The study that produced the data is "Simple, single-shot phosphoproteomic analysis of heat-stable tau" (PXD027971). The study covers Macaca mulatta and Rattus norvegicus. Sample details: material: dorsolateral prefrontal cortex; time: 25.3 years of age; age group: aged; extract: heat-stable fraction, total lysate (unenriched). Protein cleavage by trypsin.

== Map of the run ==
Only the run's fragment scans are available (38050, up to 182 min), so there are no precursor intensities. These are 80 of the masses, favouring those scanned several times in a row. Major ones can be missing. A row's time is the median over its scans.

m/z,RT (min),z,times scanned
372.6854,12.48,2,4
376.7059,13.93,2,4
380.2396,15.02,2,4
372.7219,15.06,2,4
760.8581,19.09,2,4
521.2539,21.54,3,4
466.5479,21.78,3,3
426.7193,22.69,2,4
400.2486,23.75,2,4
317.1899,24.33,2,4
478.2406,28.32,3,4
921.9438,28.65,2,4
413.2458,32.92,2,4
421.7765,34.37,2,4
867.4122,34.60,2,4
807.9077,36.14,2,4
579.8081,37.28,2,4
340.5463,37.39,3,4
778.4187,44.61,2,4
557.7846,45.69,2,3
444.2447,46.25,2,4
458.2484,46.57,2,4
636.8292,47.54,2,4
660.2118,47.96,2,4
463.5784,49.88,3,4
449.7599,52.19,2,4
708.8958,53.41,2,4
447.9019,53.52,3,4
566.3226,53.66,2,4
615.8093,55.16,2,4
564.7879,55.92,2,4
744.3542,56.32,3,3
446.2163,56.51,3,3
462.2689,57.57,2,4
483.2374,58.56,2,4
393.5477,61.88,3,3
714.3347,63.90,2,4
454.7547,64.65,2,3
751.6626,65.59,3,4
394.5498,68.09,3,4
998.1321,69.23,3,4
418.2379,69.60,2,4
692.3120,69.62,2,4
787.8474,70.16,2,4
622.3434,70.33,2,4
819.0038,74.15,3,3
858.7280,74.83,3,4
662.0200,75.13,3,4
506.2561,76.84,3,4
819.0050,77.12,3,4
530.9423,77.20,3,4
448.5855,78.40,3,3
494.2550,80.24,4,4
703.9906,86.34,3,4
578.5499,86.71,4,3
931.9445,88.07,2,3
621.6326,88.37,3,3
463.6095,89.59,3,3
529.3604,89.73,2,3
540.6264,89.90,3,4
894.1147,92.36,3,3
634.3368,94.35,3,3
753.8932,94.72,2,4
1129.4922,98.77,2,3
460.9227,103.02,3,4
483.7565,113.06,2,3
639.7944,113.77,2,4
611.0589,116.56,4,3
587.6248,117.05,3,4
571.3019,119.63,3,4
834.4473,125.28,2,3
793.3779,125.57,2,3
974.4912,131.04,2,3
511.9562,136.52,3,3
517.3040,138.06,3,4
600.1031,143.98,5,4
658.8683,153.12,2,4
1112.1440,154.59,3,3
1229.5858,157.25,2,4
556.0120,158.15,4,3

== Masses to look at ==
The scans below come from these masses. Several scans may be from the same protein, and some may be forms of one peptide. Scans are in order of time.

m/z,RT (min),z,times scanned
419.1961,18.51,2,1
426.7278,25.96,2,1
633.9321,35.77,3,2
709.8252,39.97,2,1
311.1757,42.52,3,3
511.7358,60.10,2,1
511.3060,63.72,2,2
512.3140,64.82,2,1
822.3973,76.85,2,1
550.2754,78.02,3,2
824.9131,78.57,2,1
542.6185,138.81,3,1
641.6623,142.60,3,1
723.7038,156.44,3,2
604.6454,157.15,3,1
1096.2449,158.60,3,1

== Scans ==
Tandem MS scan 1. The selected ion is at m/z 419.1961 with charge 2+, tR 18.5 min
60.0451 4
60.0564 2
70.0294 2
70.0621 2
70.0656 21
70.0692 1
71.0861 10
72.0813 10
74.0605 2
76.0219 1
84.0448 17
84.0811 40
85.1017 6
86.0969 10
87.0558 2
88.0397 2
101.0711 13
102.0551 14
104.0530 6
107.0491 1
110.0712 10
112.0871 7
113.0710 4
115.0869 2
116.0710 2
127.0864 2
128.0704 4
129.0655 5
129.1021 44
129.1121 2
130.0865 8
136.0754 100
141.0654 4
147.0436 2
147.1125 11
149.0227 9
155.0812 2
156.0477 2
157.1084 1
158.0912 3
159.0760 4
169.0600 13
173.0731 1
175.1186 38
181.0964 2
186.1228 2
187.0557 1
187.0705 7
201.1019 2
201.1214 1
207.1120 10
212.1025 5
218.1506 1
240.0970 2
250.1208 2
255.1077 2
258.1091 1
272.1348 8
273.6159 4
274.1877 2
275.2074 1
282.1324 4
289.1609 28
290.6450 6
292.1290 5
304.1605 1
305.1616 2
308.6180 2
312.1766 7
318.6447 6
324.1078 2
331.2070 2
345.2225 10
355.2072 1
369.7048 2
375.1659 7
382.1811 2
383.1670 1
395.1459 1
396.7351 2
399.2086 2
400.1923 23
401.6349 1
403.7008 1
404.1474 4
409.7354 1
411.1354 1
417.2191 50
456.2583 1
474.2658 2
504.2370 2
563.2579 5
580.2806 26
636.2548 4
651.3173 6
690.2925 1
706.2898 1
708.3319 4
Peptide call: EGAYQNR (prob. 99%)
Fragment ions:
84.04	imm E-H2O
87.06	imm N
101.07	imm Q
102.06	a1+
112.09	imm R-NH3
129.07	int. GA
129.11	imm R
136.08	imm Y
157.11	y1-H2O+
158.09	y1-NH3+
159.08	a2+
169.06	b2-H2O+
175.12	y1+
187.07	b2+
240.10	b3-H2O+
258.11	b3+
272.13	y2-NH3+
282.13	y4-NH3++
289.16	y2+
290.65	y4++
292.13	int. YQ
399.21	y3-H2O+
400.19	y3-NH3+
417.22	y3+
563.26	y4-NH3+
580.28	y4+
651.32	y5+

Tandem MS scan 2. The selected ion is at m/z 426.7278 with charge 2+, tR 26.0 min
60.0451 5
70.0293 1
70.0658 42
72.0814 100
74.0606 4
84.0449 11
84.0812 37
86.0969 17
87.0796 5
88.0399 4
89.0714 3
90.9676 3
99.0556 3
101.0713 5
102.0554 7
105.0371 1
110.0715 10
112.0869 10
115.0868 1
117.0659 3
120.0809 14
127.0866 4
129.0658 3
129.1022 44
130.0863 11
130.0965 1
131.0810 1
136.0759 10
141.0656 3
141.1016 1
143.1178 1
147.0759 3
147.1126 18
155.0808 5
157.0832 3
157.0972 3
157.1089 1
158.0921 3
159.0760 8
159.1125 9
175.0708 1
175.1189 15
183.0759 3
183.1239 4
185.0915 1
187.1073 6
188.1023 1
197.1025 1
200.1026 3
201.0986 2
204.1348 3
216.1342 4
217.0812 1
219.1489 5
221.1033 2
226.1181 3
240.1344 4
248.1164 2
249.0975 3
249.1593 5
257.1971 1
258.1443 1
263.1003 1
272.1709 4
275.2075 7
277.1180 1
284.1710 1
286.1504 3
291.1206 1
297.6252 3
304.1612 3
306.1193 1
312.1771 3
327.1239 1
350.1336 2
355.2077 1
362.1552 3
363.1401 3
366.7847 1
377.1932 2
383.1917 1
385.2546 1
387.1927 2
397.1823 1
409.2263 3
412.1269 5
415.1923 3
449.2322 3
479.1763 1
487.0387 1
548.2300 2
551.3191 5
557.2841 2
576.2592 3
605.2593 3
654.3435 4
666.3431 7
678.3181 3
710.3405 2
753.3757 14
Peptide call: VSDFEKK (prob. 98%)
Fragment ions:
60.05	imm S
72.08	imm V
84.04	imm E-H2O
84.08	imm K-NH3
88.04	imm D
102.06	imm E
120.08	imm F
129.10	y1-H2O+
130.09	y1-NH3+
147.11	y1+
159.11	a2+
187.11	b2+
257.20	y2-H2O+
275.21	y2+
350.13	int. SDF
377.19	y6++
479.18	int. SDFE
551.32	y4+
666.34	y5+
753.38	y6+

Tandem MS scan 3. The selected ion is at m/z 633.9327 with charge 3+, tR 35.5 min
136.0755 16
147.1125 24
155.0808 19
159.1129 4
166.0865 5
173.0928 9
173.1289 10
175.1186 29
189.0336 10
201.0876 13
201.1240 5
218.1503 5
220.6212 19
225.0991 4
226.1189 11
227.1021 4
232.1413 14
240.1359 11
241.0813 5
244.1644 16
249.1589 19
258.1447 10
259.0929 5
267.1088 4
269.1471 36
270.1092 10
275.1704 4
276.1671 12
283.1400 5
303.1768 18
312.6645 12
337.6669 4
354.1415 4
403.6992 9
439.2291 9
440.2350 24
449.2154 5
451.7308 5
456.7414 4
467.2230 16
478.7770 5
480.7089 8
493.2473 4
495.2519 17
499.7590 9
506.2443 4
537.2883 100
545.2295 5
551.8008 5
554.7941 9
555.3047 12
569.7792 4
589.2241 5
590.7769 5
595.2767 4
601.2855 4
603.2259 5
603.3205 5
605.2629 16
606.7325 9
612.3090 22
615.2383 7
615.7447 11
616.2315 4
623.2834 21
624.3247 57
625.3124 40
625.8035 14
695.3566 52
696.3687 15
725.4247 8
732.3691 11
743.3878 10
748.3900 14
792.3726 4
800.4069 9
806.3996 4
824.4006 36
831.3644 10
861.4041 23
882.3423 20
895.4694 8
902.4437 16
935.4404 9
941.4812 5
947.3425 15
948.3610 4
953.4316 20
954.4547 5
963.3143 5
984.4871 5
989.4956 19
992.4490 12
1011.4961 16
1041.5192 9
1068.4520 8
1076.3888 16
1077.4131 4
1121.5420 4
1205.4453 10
Peptide call: LSEHSS(ph)PEEEASPHQR (prob. 60%) / LSEHS(ph)SPEEEASPHQR (prob. 35%)
Localization is not certain.
Fragment ions, assuming the first:
173.09	int. EA-CO
173.13	a2+
175.12	y1+
201.09	int. EA
201.12	b2+
220.62	y3++
225.10	int. HS
227.10	int. PE
241.08	int. EE-H2O
259.09	int. EE
267.11	int. EH
269.15	y4++
303.18	y2+
312.66	y5++
354.14	int. SEH
403.70	y7-H2O++
439.23	a4+
440.24	y3+
449.22	b4-H2O+
467.22	b4+
537.29	y4+
603.23	b10++
623.28	b6-H3PO4+
624.32	y5+
695.36	y6+
824.40	y7+
935.44	y8-H2O+
947.34	b8+
953.43	y8+
1076.39	b9+
1205.45	b10+

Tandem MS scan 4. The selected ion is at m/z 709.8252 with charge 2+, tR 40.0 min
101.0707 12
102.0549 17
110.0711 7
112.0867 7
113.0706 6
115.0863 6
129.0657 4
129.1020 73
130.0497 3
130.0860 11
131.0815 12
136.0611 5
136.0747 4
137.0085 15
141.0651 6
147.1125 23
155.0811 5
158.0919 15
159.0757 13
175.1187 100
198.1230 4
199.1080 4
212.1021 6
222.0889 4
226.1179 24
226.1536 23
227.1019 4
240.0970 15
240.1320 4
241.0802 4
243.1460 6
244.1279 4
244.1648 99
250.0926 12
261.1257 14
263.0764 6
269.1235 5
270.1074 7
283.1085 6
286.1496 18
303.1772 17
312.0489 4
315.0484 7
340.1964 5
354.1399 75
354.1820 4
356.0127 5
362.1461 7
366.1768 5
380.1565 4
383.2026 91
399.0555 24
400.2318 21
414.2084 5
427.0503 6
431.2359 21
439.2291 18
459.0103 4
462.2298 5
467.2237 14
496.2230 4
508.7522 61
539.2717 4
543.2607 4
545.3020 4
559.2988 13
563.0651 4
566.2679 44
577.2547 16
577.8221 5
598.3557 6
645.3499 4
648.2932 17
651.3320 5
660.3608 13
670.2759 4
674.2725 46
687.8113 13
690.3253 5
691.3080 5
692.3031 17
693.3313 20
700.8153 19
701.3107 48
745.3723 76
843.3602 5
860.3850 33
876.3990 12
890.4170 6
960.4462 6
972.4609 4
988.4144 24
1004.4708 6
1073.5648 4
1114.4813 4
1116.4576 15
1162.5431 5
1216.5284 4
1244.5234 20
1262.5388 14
Peptide call: GTEDRDWQQQR (prob. 99%)
Fragment ions:
101.07	imm Q
102.05	imm E
112.09	imm R-NH3
131.08	a2+
141.07	b2-H2O+
158.09	y1-NH3+
159.08	b2+
175.12	y1+
270.11	b3-H2O+
286.15	y2-NH3+
303.18	y2+
414.21	y3-NH3+
431.24	y3+
508.75	y7++
559.30	y4+
566.27	y8++
674.27	b6+
700.82	p-H2O++
701.31	p-NH3++
745.37	y5+
988.41	b8+
1116.46	b9+
1216.53	a10+
1244.52	b10+

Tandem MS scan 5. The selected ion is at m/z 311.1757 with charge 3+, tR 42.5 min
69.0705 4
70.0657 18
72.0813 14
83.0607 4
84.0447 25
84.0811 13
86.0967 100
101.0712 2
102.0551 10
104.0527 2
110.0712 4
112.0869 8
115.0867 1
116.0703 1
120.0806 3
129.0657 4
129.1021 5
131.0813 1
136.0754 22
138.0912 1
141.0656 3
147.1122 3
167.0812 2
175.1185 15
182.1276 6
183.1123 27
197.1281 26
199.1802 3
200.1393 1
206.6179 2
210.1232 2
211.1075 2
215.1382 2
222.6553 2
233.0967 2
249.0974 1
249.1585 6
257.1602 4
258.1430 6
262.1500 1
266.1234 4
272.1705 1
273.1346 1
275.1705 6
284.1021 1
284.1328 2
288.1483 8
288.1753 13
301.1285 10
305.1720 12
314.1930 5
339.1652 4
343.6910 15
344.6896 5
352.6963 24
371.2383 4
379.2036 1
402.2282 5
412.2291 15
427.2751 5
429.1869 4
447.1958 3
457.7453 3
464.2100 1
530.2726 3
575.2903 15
Peptide call: QVEMIRR (prob. 98%)
Fragment ions:
72.08	imm V
84.04	imm E-H2O
86.10	imm L/I
101.07	a1+
102.06	imm E
104.05	imm M
112.09	imm R-NH3
175.12	y1+
200.14	a2+
210.12	b2-H2O+
211.11	b2-NH3+
222.66	y3++
288.18	y4++
305.17	p-H2O+++
314.19	y2-NH3+
339.17	b3-H2O+
343.69	y5-H2O++
352.70	y5++
379.20	b6++
402.23	y6++
427.28	y3-NH3+
530.27	int. EMIR

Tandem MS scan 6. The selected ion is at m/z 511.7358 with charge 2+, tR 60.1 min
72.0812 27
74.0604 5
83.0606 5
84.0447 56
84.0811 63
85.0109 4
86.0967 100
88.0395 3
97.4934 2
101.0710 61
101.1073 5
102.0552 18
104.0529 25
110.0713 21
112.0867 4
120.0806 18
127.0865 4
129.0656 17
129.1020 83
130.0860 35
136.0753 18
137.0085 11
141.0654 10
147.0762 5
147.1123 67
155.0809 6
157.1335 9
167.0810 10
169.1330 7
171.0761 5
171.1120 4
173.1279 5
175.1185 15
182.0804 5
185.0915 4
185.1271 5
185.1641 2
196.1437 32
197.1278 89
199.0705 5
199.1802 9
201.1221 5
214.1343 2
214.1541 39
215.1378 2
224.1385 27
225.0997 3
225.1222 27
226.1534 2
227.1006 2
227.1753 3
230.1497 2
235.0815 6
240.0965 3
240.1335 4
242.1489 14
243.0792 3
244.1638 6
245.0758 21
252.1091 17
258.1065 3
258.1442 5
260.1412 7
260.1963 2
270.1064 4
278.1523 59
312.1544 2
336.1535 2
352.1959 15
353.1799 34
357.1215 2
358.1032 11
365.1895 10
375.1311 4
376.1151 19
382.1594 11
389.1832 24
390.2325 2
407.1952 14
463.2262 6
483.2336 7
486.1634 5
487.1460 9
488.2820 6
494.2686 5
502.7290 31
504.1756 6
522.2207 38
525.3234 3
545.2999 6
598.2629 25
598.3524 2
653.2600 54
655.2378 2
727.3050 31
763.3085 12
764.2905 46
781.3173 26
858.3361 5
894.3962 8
Peptide call: QLQMDEMK (prob. 99%)
Fragment ions:
84.04	imm E-H2O
84.08	imm K-NH3
86.10	imm L/I
88.04	imm D
101.07	a1+
101.11	imm K
102.06	imm E
104.05	imm M
129.10	y1-H2O+
130.09	y1-NH3+
147.11	y1+
214.15	a2+
224.14	b2-H2O+
225.12	b2-NH3+
242.15	b2+
245.08	int. DE
260.14	y2-H2O+
278.15	y2+
352.20	b3-H2O+
353.18	b3-NH3+
358.10	int. MDE-H2O
375.13	int. QMD
376.12	int. MDE
382.16	y6-H2O++
389.18	y3-H2O+
407.20	y3+
483.23	b4-H2O+
502.73	p-H2O++
504.18	int. QMDE
522.22	y4+
598.26	b5-H2O+
653.26	y5+
727.31	b6-H2O+
763.31	y6-H2O+
764.29	y6-NH3+
781.32	y6+
894.40	y7+

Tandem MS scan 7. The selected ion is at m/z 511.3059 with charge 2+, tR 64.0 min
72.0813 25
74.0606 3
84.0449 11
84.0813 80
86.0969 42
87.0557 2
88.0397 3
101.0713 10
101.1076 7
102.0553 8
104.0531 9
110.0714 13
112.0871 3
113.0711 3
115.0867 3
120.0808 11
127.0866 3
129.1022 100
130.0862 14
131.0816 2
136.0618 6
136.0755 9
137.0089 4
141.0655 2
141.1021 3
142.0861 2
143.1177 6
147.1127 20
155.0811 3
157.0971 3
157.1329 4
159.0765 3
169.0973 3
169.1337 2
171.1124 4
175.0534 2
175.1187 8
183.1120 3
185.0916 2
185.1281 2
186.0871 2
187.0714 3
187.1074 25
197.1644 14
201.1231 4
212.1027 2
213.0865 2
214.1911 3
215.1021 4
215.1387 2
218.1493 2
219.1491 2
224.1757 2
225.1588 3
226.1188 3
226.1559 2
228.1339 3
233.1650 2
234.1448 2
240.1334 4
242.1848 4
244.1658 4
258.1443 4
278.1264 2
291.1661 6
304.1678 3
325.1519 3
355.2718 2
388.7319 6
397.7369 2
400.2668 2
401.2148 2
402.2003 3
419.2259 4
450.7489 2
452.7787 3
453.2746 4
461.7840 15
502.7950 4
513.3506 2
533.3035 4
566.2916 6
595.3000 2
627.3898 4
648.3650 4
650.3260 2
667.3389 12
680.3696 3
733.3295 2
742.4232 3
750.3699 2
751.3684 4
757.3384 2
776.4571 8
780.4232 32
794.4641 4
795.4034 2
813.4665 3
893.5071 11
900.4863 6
Peptide call: KILTFQGSK (prob. 99%)
Fragment ions:
74.06	imm T
84.04	imm Q-NH3
84.08	imm K-NH3
86.10	imm L/I
101.07	imm Q
101.11	a1+
120.08	imm F
129.10	y1-H2O+
130.09	y1-NH3+
147.11	y1+
214.19	a2+
224.18	b2-H2O+
225.16	b2-NH3+
234.14	y2+
242.18	b2+
291.17	y3+
355.27	b3+
401.21	y4-H2O+
402.20	y4-NH3+
419.23	y4+
502.80	p-NH3++
566.29	y5+
667.34	y6+
780.42	y7+
893.51	y8+

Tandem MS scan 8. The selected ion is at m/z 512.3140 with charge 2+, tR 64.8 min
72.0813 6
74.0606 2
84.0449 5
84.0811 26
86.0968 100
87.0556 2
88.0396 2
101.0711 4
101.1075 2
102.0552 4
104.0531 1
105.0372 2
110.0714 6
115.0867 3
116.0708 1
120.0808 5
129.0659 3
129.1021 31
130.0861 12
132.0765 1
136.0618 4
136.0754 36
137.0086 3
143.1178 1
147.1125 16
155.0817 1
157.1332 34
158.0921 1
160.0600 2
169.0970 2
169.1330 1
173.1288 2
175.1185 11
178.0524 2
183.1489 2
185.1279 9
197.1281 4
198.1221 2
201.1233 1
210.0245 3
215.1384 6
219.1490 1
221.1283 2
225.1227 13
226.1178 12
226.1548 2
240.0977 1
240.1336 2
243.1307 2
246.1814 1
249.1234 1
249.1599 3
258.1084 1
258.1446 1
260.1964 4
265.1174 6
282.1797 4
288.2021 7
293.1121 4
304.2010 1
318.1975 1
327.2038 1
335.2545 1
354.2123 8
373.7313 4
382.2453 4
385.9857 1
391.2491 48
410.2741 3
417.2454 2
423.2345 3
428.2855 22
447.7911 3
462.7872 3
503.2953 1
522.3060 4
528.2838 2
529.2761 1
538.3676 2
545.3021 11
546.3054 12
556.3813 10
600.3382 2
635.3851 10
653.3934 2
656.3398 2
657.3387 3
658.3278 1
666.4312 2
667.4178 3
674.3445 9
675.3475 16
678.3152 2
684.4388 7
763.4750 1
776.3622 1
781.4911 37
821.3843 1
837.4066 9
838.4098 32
Peptide call: (ac)-SLPQKPALK (prob. 99%)
Fragment ions:
84.04	imm Q-NH3
84.08	imm K-NH3
86.10	imm L/I
101.07	imm Q
101.11	imm K
102.06	a1+
129.10	y1-H2O+
130.09	y1-NH3+
147.11	y1+
215.14	a2+
225.12	b2-H2O+
243.13	b2+
260.20	y2+
282.18	int. PAL
354.21	int. PQK
391.25	y7++
410.27	y4-H2O+
428.29	y4+
447.79	y8++
522.31	int. PQKPA
556.38	y5+
635.39	int. PQKPAL
667.42	y6-NH3+
684.44	y6+
781.49	y7+

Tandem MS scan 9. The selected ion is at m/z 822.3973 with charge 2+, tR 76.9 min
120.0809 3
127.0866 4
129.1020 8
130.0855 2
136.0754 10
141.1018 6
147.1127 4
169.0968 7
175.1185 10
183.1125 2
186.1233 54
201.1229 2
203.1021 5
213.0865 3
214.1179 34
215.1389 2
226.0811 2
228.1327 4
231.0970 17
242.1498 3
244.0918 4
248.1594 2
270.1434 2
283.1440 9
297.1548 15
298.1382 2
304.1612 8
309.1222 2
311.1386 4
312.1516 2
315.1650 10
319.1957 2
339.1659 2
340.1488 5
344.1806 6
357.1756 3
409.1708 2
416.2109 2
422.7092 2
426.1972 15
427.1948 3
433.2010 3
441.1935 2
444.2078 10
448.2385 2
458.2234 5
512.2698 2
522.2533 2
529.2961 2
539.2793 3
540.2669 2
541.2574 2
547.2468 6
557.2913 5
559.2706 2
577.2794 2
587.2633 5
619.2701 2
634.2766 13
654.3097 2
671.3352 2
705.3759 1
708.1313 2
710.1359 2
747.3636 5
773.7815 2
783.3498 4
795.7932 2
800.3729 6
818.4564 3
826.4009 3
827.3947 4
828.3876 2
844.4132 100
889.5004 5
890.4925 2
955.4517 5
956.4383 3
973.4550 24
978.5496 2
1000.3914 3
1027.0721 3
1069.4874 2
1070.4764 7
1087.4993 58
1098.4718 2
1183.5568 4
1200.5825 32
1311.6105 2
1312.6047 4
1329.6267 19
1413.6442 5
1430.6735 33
Peptide call: NVTELNEPLSNEER (prob. 99%)
Fragment ions:
175.12	y1+
183.11	int. VT-H2O
186.12	a2+
201.12	int. VT
203.10	int. TE-CO
213.09	int. TE-H2O
214.12	b2+
226.08	int. NE-H2O
228.13	int. LN
231.10	int. TE
244.09	int. NE
297.15	b3-H2O+
298.14	b3-NH3+
304.16	y2+
315.17	b3+
339.17	int. ELN-H2O
344.18	int. TEL
357.18	int. ELN
416.21	a4+
422.71	y7++
426.20	b4-H2O+
433.20	y3+
444.21	b4+
458.22	int. TELN
529.30	a5+
539.28	b5-H2O+
540.27	b5-NH3+
541.26	int. PLSNE
547.25	y4+
557.29	b5+
634.28	y5+
654.31	b6-NH3+
671.34	b6+
747.36	y6+
783.35	b7-NH3+
800.37	b7+
826.40	y7-H2O+
827.39	y7-NH3+
844.41	y7+
955.45	y8-H2O+
956.44	y8-NH3+
973.46	y8+
1069.49	y9-H2O+
1070.48	y9-NH3+
1087.50	y9+
1183.56	y10-NH3+
1200.58	y10+
1311.61	y11-H2O+
1312.60	y11-NH3+
1329.63	y11+
1413.64	y12-NH3+
1430.67	y12+

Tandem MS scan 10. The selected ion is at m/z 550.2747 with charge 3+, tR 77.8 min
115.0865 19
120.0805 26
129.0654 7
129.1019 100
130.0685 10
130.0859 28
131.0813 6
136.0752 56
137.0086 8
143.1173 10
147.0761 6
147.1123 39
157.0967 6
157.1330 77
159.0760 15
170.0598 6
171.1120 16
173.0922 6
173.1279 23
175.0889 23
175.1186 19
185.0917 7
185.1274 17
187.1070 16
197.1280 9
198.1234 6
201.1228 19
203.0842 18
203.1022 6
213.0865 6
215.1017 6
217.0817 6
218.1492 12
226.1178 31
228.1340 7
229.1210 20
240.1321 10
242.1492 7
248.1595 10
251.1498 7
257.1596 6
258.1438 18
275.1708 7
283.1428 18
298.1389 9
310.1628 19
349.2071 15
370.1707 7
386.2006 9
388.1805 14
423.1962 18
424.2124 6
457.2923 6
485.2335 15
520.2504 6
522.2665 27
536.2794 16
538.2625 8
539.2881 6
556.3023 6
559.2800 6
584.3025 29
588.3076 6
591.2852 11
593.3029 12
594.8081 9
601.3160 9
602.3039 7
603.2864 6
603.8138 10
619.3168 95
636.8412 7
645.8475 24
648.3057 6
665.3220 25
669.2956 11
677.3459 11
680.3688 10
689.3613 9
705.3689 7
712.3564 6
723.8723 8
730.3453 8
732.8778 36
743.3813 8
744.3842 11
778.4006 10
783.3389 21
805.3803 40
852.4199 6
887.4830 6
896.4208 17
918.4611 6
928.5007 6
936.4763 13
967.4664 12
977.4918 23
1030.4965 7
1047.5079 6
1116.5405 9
Peptide call: DVAHLGPDPQPPYSR (prob. 99%)
Fragment ions:
136.08	imm Y
175.12	y1+
187.11	a2+
215.10	b2+
258.14	a3+
310.16	y5++
423.20	b4+
522.27	y4+
536.28	b5+
593.30	b6+
619.32	y5+
730.35	y6-NH3+
805.38	b8+
1030.50	b10+

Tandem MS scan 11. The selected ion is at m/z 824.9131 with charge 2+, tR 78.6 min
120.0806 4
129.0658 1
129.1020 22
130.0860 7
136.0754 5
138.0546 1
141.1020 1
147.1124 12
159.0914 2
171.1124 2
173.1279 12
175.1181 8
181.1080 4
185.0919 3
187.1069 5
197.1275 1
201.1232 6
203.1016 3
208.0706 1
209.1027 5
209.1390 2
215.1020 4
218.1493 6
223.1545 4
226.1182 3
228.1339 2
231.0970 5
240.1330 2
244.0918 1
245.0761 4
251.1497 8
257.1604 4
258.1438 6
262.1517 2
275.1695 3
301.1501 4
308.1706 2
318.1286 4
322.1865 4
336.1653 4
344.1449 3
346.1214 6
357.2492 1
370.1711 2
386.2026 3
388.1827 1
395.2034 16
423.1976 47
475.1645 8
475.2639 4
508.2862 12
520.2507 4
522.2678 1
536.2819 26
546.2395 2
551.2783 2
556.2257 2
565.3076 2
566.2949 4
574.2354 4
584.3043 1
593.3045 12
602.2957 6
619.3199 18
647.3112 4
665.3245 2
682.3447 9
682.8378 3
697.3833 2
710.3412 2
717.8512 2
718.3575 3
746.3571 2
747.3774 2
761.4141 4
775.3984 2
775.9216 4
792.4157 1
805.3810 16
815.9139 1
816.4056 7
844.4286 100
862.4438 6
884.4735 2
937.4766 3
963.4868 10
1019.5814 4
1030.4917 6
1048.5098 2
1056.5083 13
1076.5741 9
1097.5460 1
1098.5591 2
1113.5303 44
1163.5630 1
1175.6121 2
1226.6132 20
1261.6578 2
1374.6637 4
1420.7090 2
The same neutral mass as scan 10, in a different charge state. The peaks in common include scan 10's b4+, b5+, b6+, b8+, b10+, y1+, y4+ and y5+.
Peptide call: DVAHLGPDPQPPYSR (prob. 90%)
Fragment ions:
136.08	imm Y
171.11	int. VA
175.12	y1+
181.11	int. AH-CO
187.11	a2+
209.10	int. AH
215.10	b2+
223.15	int. HL-CO
226.12	int. PQ
251.15	int. HL
258.14	a3+
262.15	y2+
308.17	int. VAH
322.19	int. AHL
395.20	a4+
423.20	b4+
508.29	a5+
522.27	y4+
536.28	b5+
565.31	a6+
593.30	b6+
602.30	y5-NH3+
619.32	y5+
682.34	y12++
717.85	y13++
747.38	y6+
805.38	b8+
844.43	y7+
1030.49	b10+
1056.51	y9+
1113.53	y10+
1226.61	y11+

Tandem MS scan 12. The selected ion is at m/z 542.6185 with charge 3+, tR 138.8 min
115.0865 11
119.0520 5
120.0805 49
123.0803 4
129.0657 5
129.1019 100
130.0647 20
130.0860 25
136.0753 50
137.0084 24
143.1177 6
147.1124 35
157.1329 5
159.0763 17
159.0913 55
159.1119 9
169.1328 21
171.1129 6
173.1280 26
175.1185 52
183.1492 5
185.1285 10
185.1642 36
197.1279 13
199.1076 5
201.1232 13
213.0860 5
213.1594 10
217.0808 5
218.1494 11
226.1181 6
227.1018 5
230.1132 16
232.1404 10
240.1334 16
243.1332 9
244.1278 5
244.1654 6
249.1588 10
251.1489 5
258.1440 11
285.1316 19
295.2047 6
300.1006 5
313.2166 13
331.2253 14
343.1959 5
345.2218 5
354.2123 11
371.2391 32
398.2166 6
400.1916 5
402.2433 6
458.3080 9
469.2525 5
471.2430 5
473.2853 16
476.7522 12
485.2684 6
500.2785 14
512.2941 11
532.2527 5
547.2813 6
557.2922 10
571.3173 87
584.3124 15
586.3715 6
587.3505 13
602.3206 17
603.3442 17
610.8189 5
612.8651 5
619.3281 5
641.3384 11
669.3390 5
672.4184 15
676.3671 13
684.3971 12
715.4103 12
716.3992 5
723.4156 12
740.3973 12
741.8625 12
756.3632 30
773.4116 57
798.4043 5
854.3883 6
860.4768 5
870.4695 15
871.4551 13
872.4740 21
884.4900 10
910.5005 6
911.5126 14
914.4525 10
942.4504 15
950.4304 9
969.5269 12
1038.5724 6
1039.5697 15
Peptide call: FHLATADWIAEPVR (prob. 99%)
Fragment ions:
120.08	imm F
159.09	imm W
175.12	y1+
226.12	int. ATA-H2O
244.13	int. ATA
285.13	b2+
354.21	y3-NH3+
371.24	y3+
398.22	b3+
469.25	b4+
500.28	y4+
571.32	y5+
641.34	b6+
684.40	y6+
756.36	b7+
870.47	y7+
914.45	a8+
942.45	b8+
Another precursor seems to contribute: TGAIVDVPVGEELLGR, charge 3, m/z 542.30; its peaks: b2+ 159.08, b3+ 230.11, y2+ 232.14, b4+ 343.20, y3+ 345.22, y4+ 458.31, b6+ 557.29, y5+ 587.35, y7+ 773.41, y8+ 872.47, y9+ 969.53

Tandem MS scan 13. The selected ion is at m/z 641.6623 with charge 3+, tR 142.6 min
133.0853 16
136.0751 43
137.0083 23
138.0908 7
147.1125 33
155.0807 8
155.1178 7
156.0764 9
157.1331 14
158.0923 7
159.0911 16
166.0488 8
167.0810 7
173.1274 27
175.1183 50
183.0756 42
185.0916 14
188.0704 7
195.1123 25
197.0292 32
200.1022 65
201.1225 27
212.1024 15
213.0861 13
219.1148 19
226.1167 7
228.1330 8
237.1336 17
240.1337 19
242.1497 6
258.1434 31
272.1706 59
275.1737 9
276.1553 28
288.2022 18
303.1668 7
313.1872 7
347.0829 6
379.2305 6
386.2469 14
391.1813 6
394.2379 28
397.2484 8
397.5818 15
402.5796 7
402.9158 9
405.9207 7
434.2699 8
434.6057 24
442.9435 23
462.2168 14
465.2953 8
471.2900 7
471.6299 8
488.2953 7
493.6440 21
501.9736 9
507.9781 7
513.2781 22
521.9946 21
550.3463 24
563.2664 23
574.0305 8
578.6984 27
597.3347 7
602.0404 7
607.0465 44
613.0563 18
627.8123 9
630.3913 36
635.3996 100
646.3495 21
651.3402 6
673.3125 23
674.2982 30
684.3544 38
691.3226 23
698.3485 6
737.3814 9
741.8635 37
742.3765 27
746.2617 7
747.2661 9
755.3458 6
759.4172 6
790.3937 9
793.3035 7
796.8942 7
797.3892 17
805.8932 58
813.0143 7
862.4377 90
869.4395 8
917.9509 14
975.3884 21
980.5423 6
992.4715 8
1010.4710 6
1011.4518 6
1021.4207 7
Peptide call: AQLQDLNDRFASFIER (prob. 99%)
Fragment ions:
158.09	y1-NH3+
175.12	y1+
183.08	b2-NH3+
200.10	b2+
313.19	b3+
513.28	y8++
627.81	y10++
651.34	y5+
684.35	y11++
741.86	y12++
796.89	y13-H2O++
797.39	y13-NH3++
805.89	y13++
862.44	y14++
869.44	y7+
917.95	y15-NH3++

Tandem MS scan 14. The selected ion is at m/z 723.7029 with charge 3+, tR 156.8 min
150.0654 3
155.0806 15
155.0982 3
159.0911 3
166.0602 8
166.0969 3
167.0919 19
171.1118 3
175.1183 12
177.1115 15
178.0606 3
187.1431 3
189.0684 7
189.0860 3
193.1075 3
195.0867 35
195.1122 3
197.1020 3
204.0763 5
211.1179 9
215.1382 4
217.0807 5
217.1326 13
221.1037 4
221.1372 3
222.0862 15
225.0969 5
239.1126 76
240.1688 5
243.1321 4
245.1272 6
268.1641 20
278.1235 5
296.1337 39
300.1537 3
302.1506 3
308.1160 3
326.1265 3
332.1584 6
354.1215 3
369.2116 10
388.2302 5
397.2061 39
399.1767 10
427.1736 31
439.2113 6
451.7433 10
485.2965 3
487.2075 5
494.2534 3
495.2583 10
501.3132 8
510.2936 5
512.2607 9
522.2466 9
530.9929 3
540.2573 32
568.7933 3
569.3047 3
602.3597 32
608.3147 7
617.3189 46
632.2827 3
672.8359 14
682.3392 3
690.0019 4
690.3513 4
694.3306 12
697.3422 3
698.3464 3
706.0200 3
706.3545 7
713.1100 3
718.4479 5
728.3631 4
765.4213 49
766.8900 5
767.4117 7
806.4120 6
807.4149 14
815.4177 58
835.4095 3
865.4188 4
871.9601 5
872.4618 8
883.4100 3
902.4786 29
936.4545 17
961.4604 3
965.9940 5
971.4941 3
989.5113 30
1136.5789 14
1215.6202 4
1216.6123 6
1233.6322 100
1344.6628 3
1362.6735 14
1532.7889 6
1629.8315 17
Peptide call: THGMLPGLEPFSHYTLNVR (prob. 99%)
Fragment ions:
155.08	int. PG
167.09	int. HG-CO
171.11	int. GL
175.12	y1+
187.14	int. TL-CO
189.07	int. GM
195.09	int. HG
197.10	int. SH-CO
211.12	a2+
215.14	int. TL
217.13	int. PF-CO
221.10	b2-H2O+
225.10	int. SH
239.11	b2+
243.13	int. LE
245.13	int. PF
268.16	int. LPG
278.12	b3-H2O+
296.13	b3+
300.15	int. GLE
302.15	int. GML
326.13	int. HGM
332.16	int. PFS
388.23	y3+
397.21	int. PGLE
399.18	a4+
427.17	b4+
439.21	int. HGML
451.74	y7++
495.26	y8++
501.31	y4+
512.26	a5+
522.25	b5-H2O+
540.26	b5+
568.79	y9++
602.36	y5+
608.31	y10-H2O++
617.32	y10++
632.28	int. PFSHY
672.84	y11-H2O++
694.33	b7+
765.42	y6+
766.89	y13++
806.41	y14-H2O++
807.41	b8+
815.42	y14++
871.96	y15++
872.46	y15++ M+1
902.48	y7+
936.45	b9+
965.99	y17++
971.49	y8-H2O+
989.51	y8+
1136.58	y9+
1215.62	y10-H2O+
1216.61	y10-NH3+
1233.63	y10+
1344.66	y11-H2O+
1362.67	y11+
1532.79	y13+
1629.83	y14+

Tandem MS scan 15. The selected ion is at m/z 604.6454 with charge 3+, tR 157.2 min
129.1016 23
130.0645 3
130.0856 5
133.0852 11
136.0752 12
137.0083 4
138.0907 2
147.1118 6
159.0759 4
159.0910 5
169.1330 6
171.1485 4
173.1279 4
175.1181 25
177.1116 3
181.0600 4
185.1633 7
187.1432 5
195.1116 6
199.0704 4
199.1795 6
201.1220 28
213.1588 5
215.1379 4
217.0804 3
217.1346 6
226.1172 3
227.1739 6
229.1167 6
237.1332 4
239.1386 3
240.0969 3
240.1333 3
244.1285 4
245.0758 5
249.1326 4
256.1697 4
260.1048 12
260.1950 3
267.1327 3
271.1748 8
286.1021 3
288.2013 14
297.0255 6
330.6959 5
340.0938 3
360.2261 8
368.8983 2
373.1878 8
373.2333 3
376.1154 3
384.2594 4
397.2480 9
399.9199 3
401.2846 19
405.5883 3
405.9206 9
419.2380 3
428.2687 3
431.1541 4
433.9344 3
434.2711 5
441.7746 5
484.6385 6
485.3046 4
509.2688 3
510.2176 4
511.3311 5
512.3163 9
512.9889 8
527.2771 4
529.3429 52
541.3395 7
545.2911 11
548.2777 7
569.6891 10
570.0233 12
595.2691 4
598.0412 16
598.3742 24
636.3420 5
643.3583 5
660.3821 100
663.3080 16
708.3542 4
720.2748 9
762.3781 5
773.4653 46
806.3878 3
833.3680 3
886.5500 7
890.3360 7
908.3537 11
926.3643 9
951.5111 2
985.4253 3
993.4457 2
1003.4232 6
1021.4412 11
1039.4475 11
Peptide call: EDSYKDSTLIMQLLR (prob. 99%)
Fragment ions:
136.08	imm Y
175.12	y1+
187.14	int. TL-CO
199.18	int. LI-CO
215.14	int. TL
217.08	a2+
227.17	int. LI
244.13	int. KD
245.08	b2+
260.10	int. MQ
271.17	y2-NH3+
288.20	y2+
330.70	y5++
373.19	int. IMQ
384.26	y3-NH3+
401.28	y3+
511.33	y4-H2O+
512.32	y4-NH3+
529.34	y4+
643.36	y5-NH3+
660.38	y5+
720.27	b6-H2O+
773.47	y6+
886.55	y7+
908.35	b8-H2O+
926.36	b8+
1021.44	b9-H2O+
1039.45	b9+

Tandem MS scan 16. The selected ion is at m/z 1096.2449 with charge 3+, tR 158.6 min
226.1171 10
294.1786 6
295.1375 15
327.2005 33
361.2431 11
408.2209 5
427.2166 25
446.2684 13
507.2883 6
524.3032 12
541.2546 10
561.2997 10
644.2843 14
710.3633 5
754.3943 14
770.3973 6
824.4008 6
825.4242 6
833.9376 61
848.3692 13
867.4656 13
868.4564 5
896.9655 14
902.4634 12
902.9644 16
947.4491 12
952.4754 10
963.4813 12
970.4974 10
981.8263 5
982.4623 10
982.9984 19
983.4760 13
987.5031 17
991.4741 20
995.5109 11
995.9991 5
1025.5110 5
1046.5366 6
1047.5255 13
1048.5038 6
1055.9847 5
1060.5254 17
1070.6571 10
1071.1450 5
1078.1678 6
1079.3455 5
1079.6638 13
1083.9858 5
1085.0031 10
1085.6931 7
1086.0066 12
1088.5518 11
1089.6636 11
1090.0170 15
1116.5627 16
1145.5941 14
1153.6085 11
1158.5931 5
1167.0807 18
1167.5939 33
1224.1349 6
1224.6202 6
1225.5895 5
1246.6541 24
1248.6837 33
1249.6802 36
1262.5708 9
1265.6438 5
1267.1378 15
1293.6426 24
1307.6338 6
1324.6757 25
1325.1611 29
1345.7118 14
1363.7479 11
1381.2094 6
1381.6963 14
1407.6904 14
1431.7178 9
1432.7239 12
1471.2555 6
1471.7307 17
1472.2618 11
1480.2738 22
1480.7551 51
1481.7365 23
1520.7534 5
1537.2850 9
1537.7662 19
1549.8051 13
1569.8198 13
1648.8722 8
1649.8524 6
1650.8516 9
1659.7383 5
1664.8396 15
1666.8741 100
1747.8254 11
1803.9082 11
Peptide call: IVNPTLDSLTLEWHPPSHPNGILTEYTLK as its M+1 isotope (prob. 99%)
Fragment ions:
327.20	b3+
361.24	y3+
427.22	int. PTLD
507.29	b5-H2O+
524.30	y4+
754.39	y6+
825.42	y15-NH3++
833.94	y15++
867.47	y7+
902.46	y16++
902.96	y16++ M+1
995.51	y17++
1116.56	y19++
1158.59	y20-NH3++
1167.08	y20++
1248.68	y11+
1249.68	y11+ M+1
1267.14	y22++
1324.68	y23++
1381.21	y24++
1381.70	b25++
1431.72	y25++
1471.26	y26-H2O++
1471.73	y26-NH3++
1480.27	y26++
1537.29	y27++
1569.82	y14+
1648.87	y15-H2O+
1649.85	y15-NH3+
1650.85	y15-NH3+ M+1
1666.87	y15+
1803.91	y16+

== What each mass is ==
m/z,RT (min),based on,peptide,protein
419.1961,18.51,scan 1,EGAYQNR,IQSEC2
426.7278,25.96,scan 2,VSDFEKK,OPTN
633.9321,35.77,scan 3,LSEHSS(ph)PEEEASPHQR (site uncertain),PPP1R1B
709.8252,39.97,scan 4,GTEDRDWQQQR,OPTN
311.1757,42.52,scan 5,QVEMIRR,PPP1R1B
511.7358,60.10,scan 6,QLQMDEMK,OPTN
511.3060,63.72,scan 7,KILTFQGSK,NRCAM
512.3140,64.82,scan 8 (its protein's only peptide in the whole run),(ac)-SLPQKPALK,Eif4g3 (rests on one peptide)
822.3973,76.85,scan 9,NVTELNEPLSNEER,Ywhag
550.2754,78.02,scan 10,DVAHLGPDPQPPYSR,DPYSL2
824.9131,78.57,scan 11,DVAHLGPDPQPPYSR,DPYSL2
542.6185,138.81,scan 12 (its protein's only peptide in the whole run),FHLATADWIAEPVR,Large ribosomal subunit protein mL62 (G7NGN4) (rests on one peptide)
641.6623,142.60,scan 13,AQLQDLNDRFASFIER,NEFL
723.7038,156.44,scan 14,THGMLPGLEPFSHYTLNVR,NRCAM
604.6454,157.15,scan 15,EDSYKDSTLIMQLLR,Ywhag (or a close relative)
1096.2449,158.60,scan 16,IVNPTLDSLTLEWHPPSHPNGILTEYTLK as its M+1 isotope,NRCAM

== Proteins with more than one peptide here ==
- Scans 2, 4 and 6: 3 peptides of Optineurin (OPTN, Q861Q8). These scans cover residues 255-261, 435-442 and 532-542 of its 571 residues.
- Scans 3 and 5: 2 peptides of Protein phosphatase 1 regulatory subunit 1B (PPP1R1B, A0A5F8AVN2). These scans cover residues 87-93 and 104-119 of its 433 residues.
- Scans 7, 14 and 16: 3 peptides of Neuronal cell adhesion molecule (NRCAM, F6V7H4). These scans cover residues 902-929 and 960-988 of its 1308 residues.
- Scans 9 and 15: 2 peptides of 14-3-3 protein gamma (Ywhag, P61983, Rattus norvegicus). These scans cover residues 29-42 and 213-227 of its 247 residues. 1 of the peptides could also come from a close relative.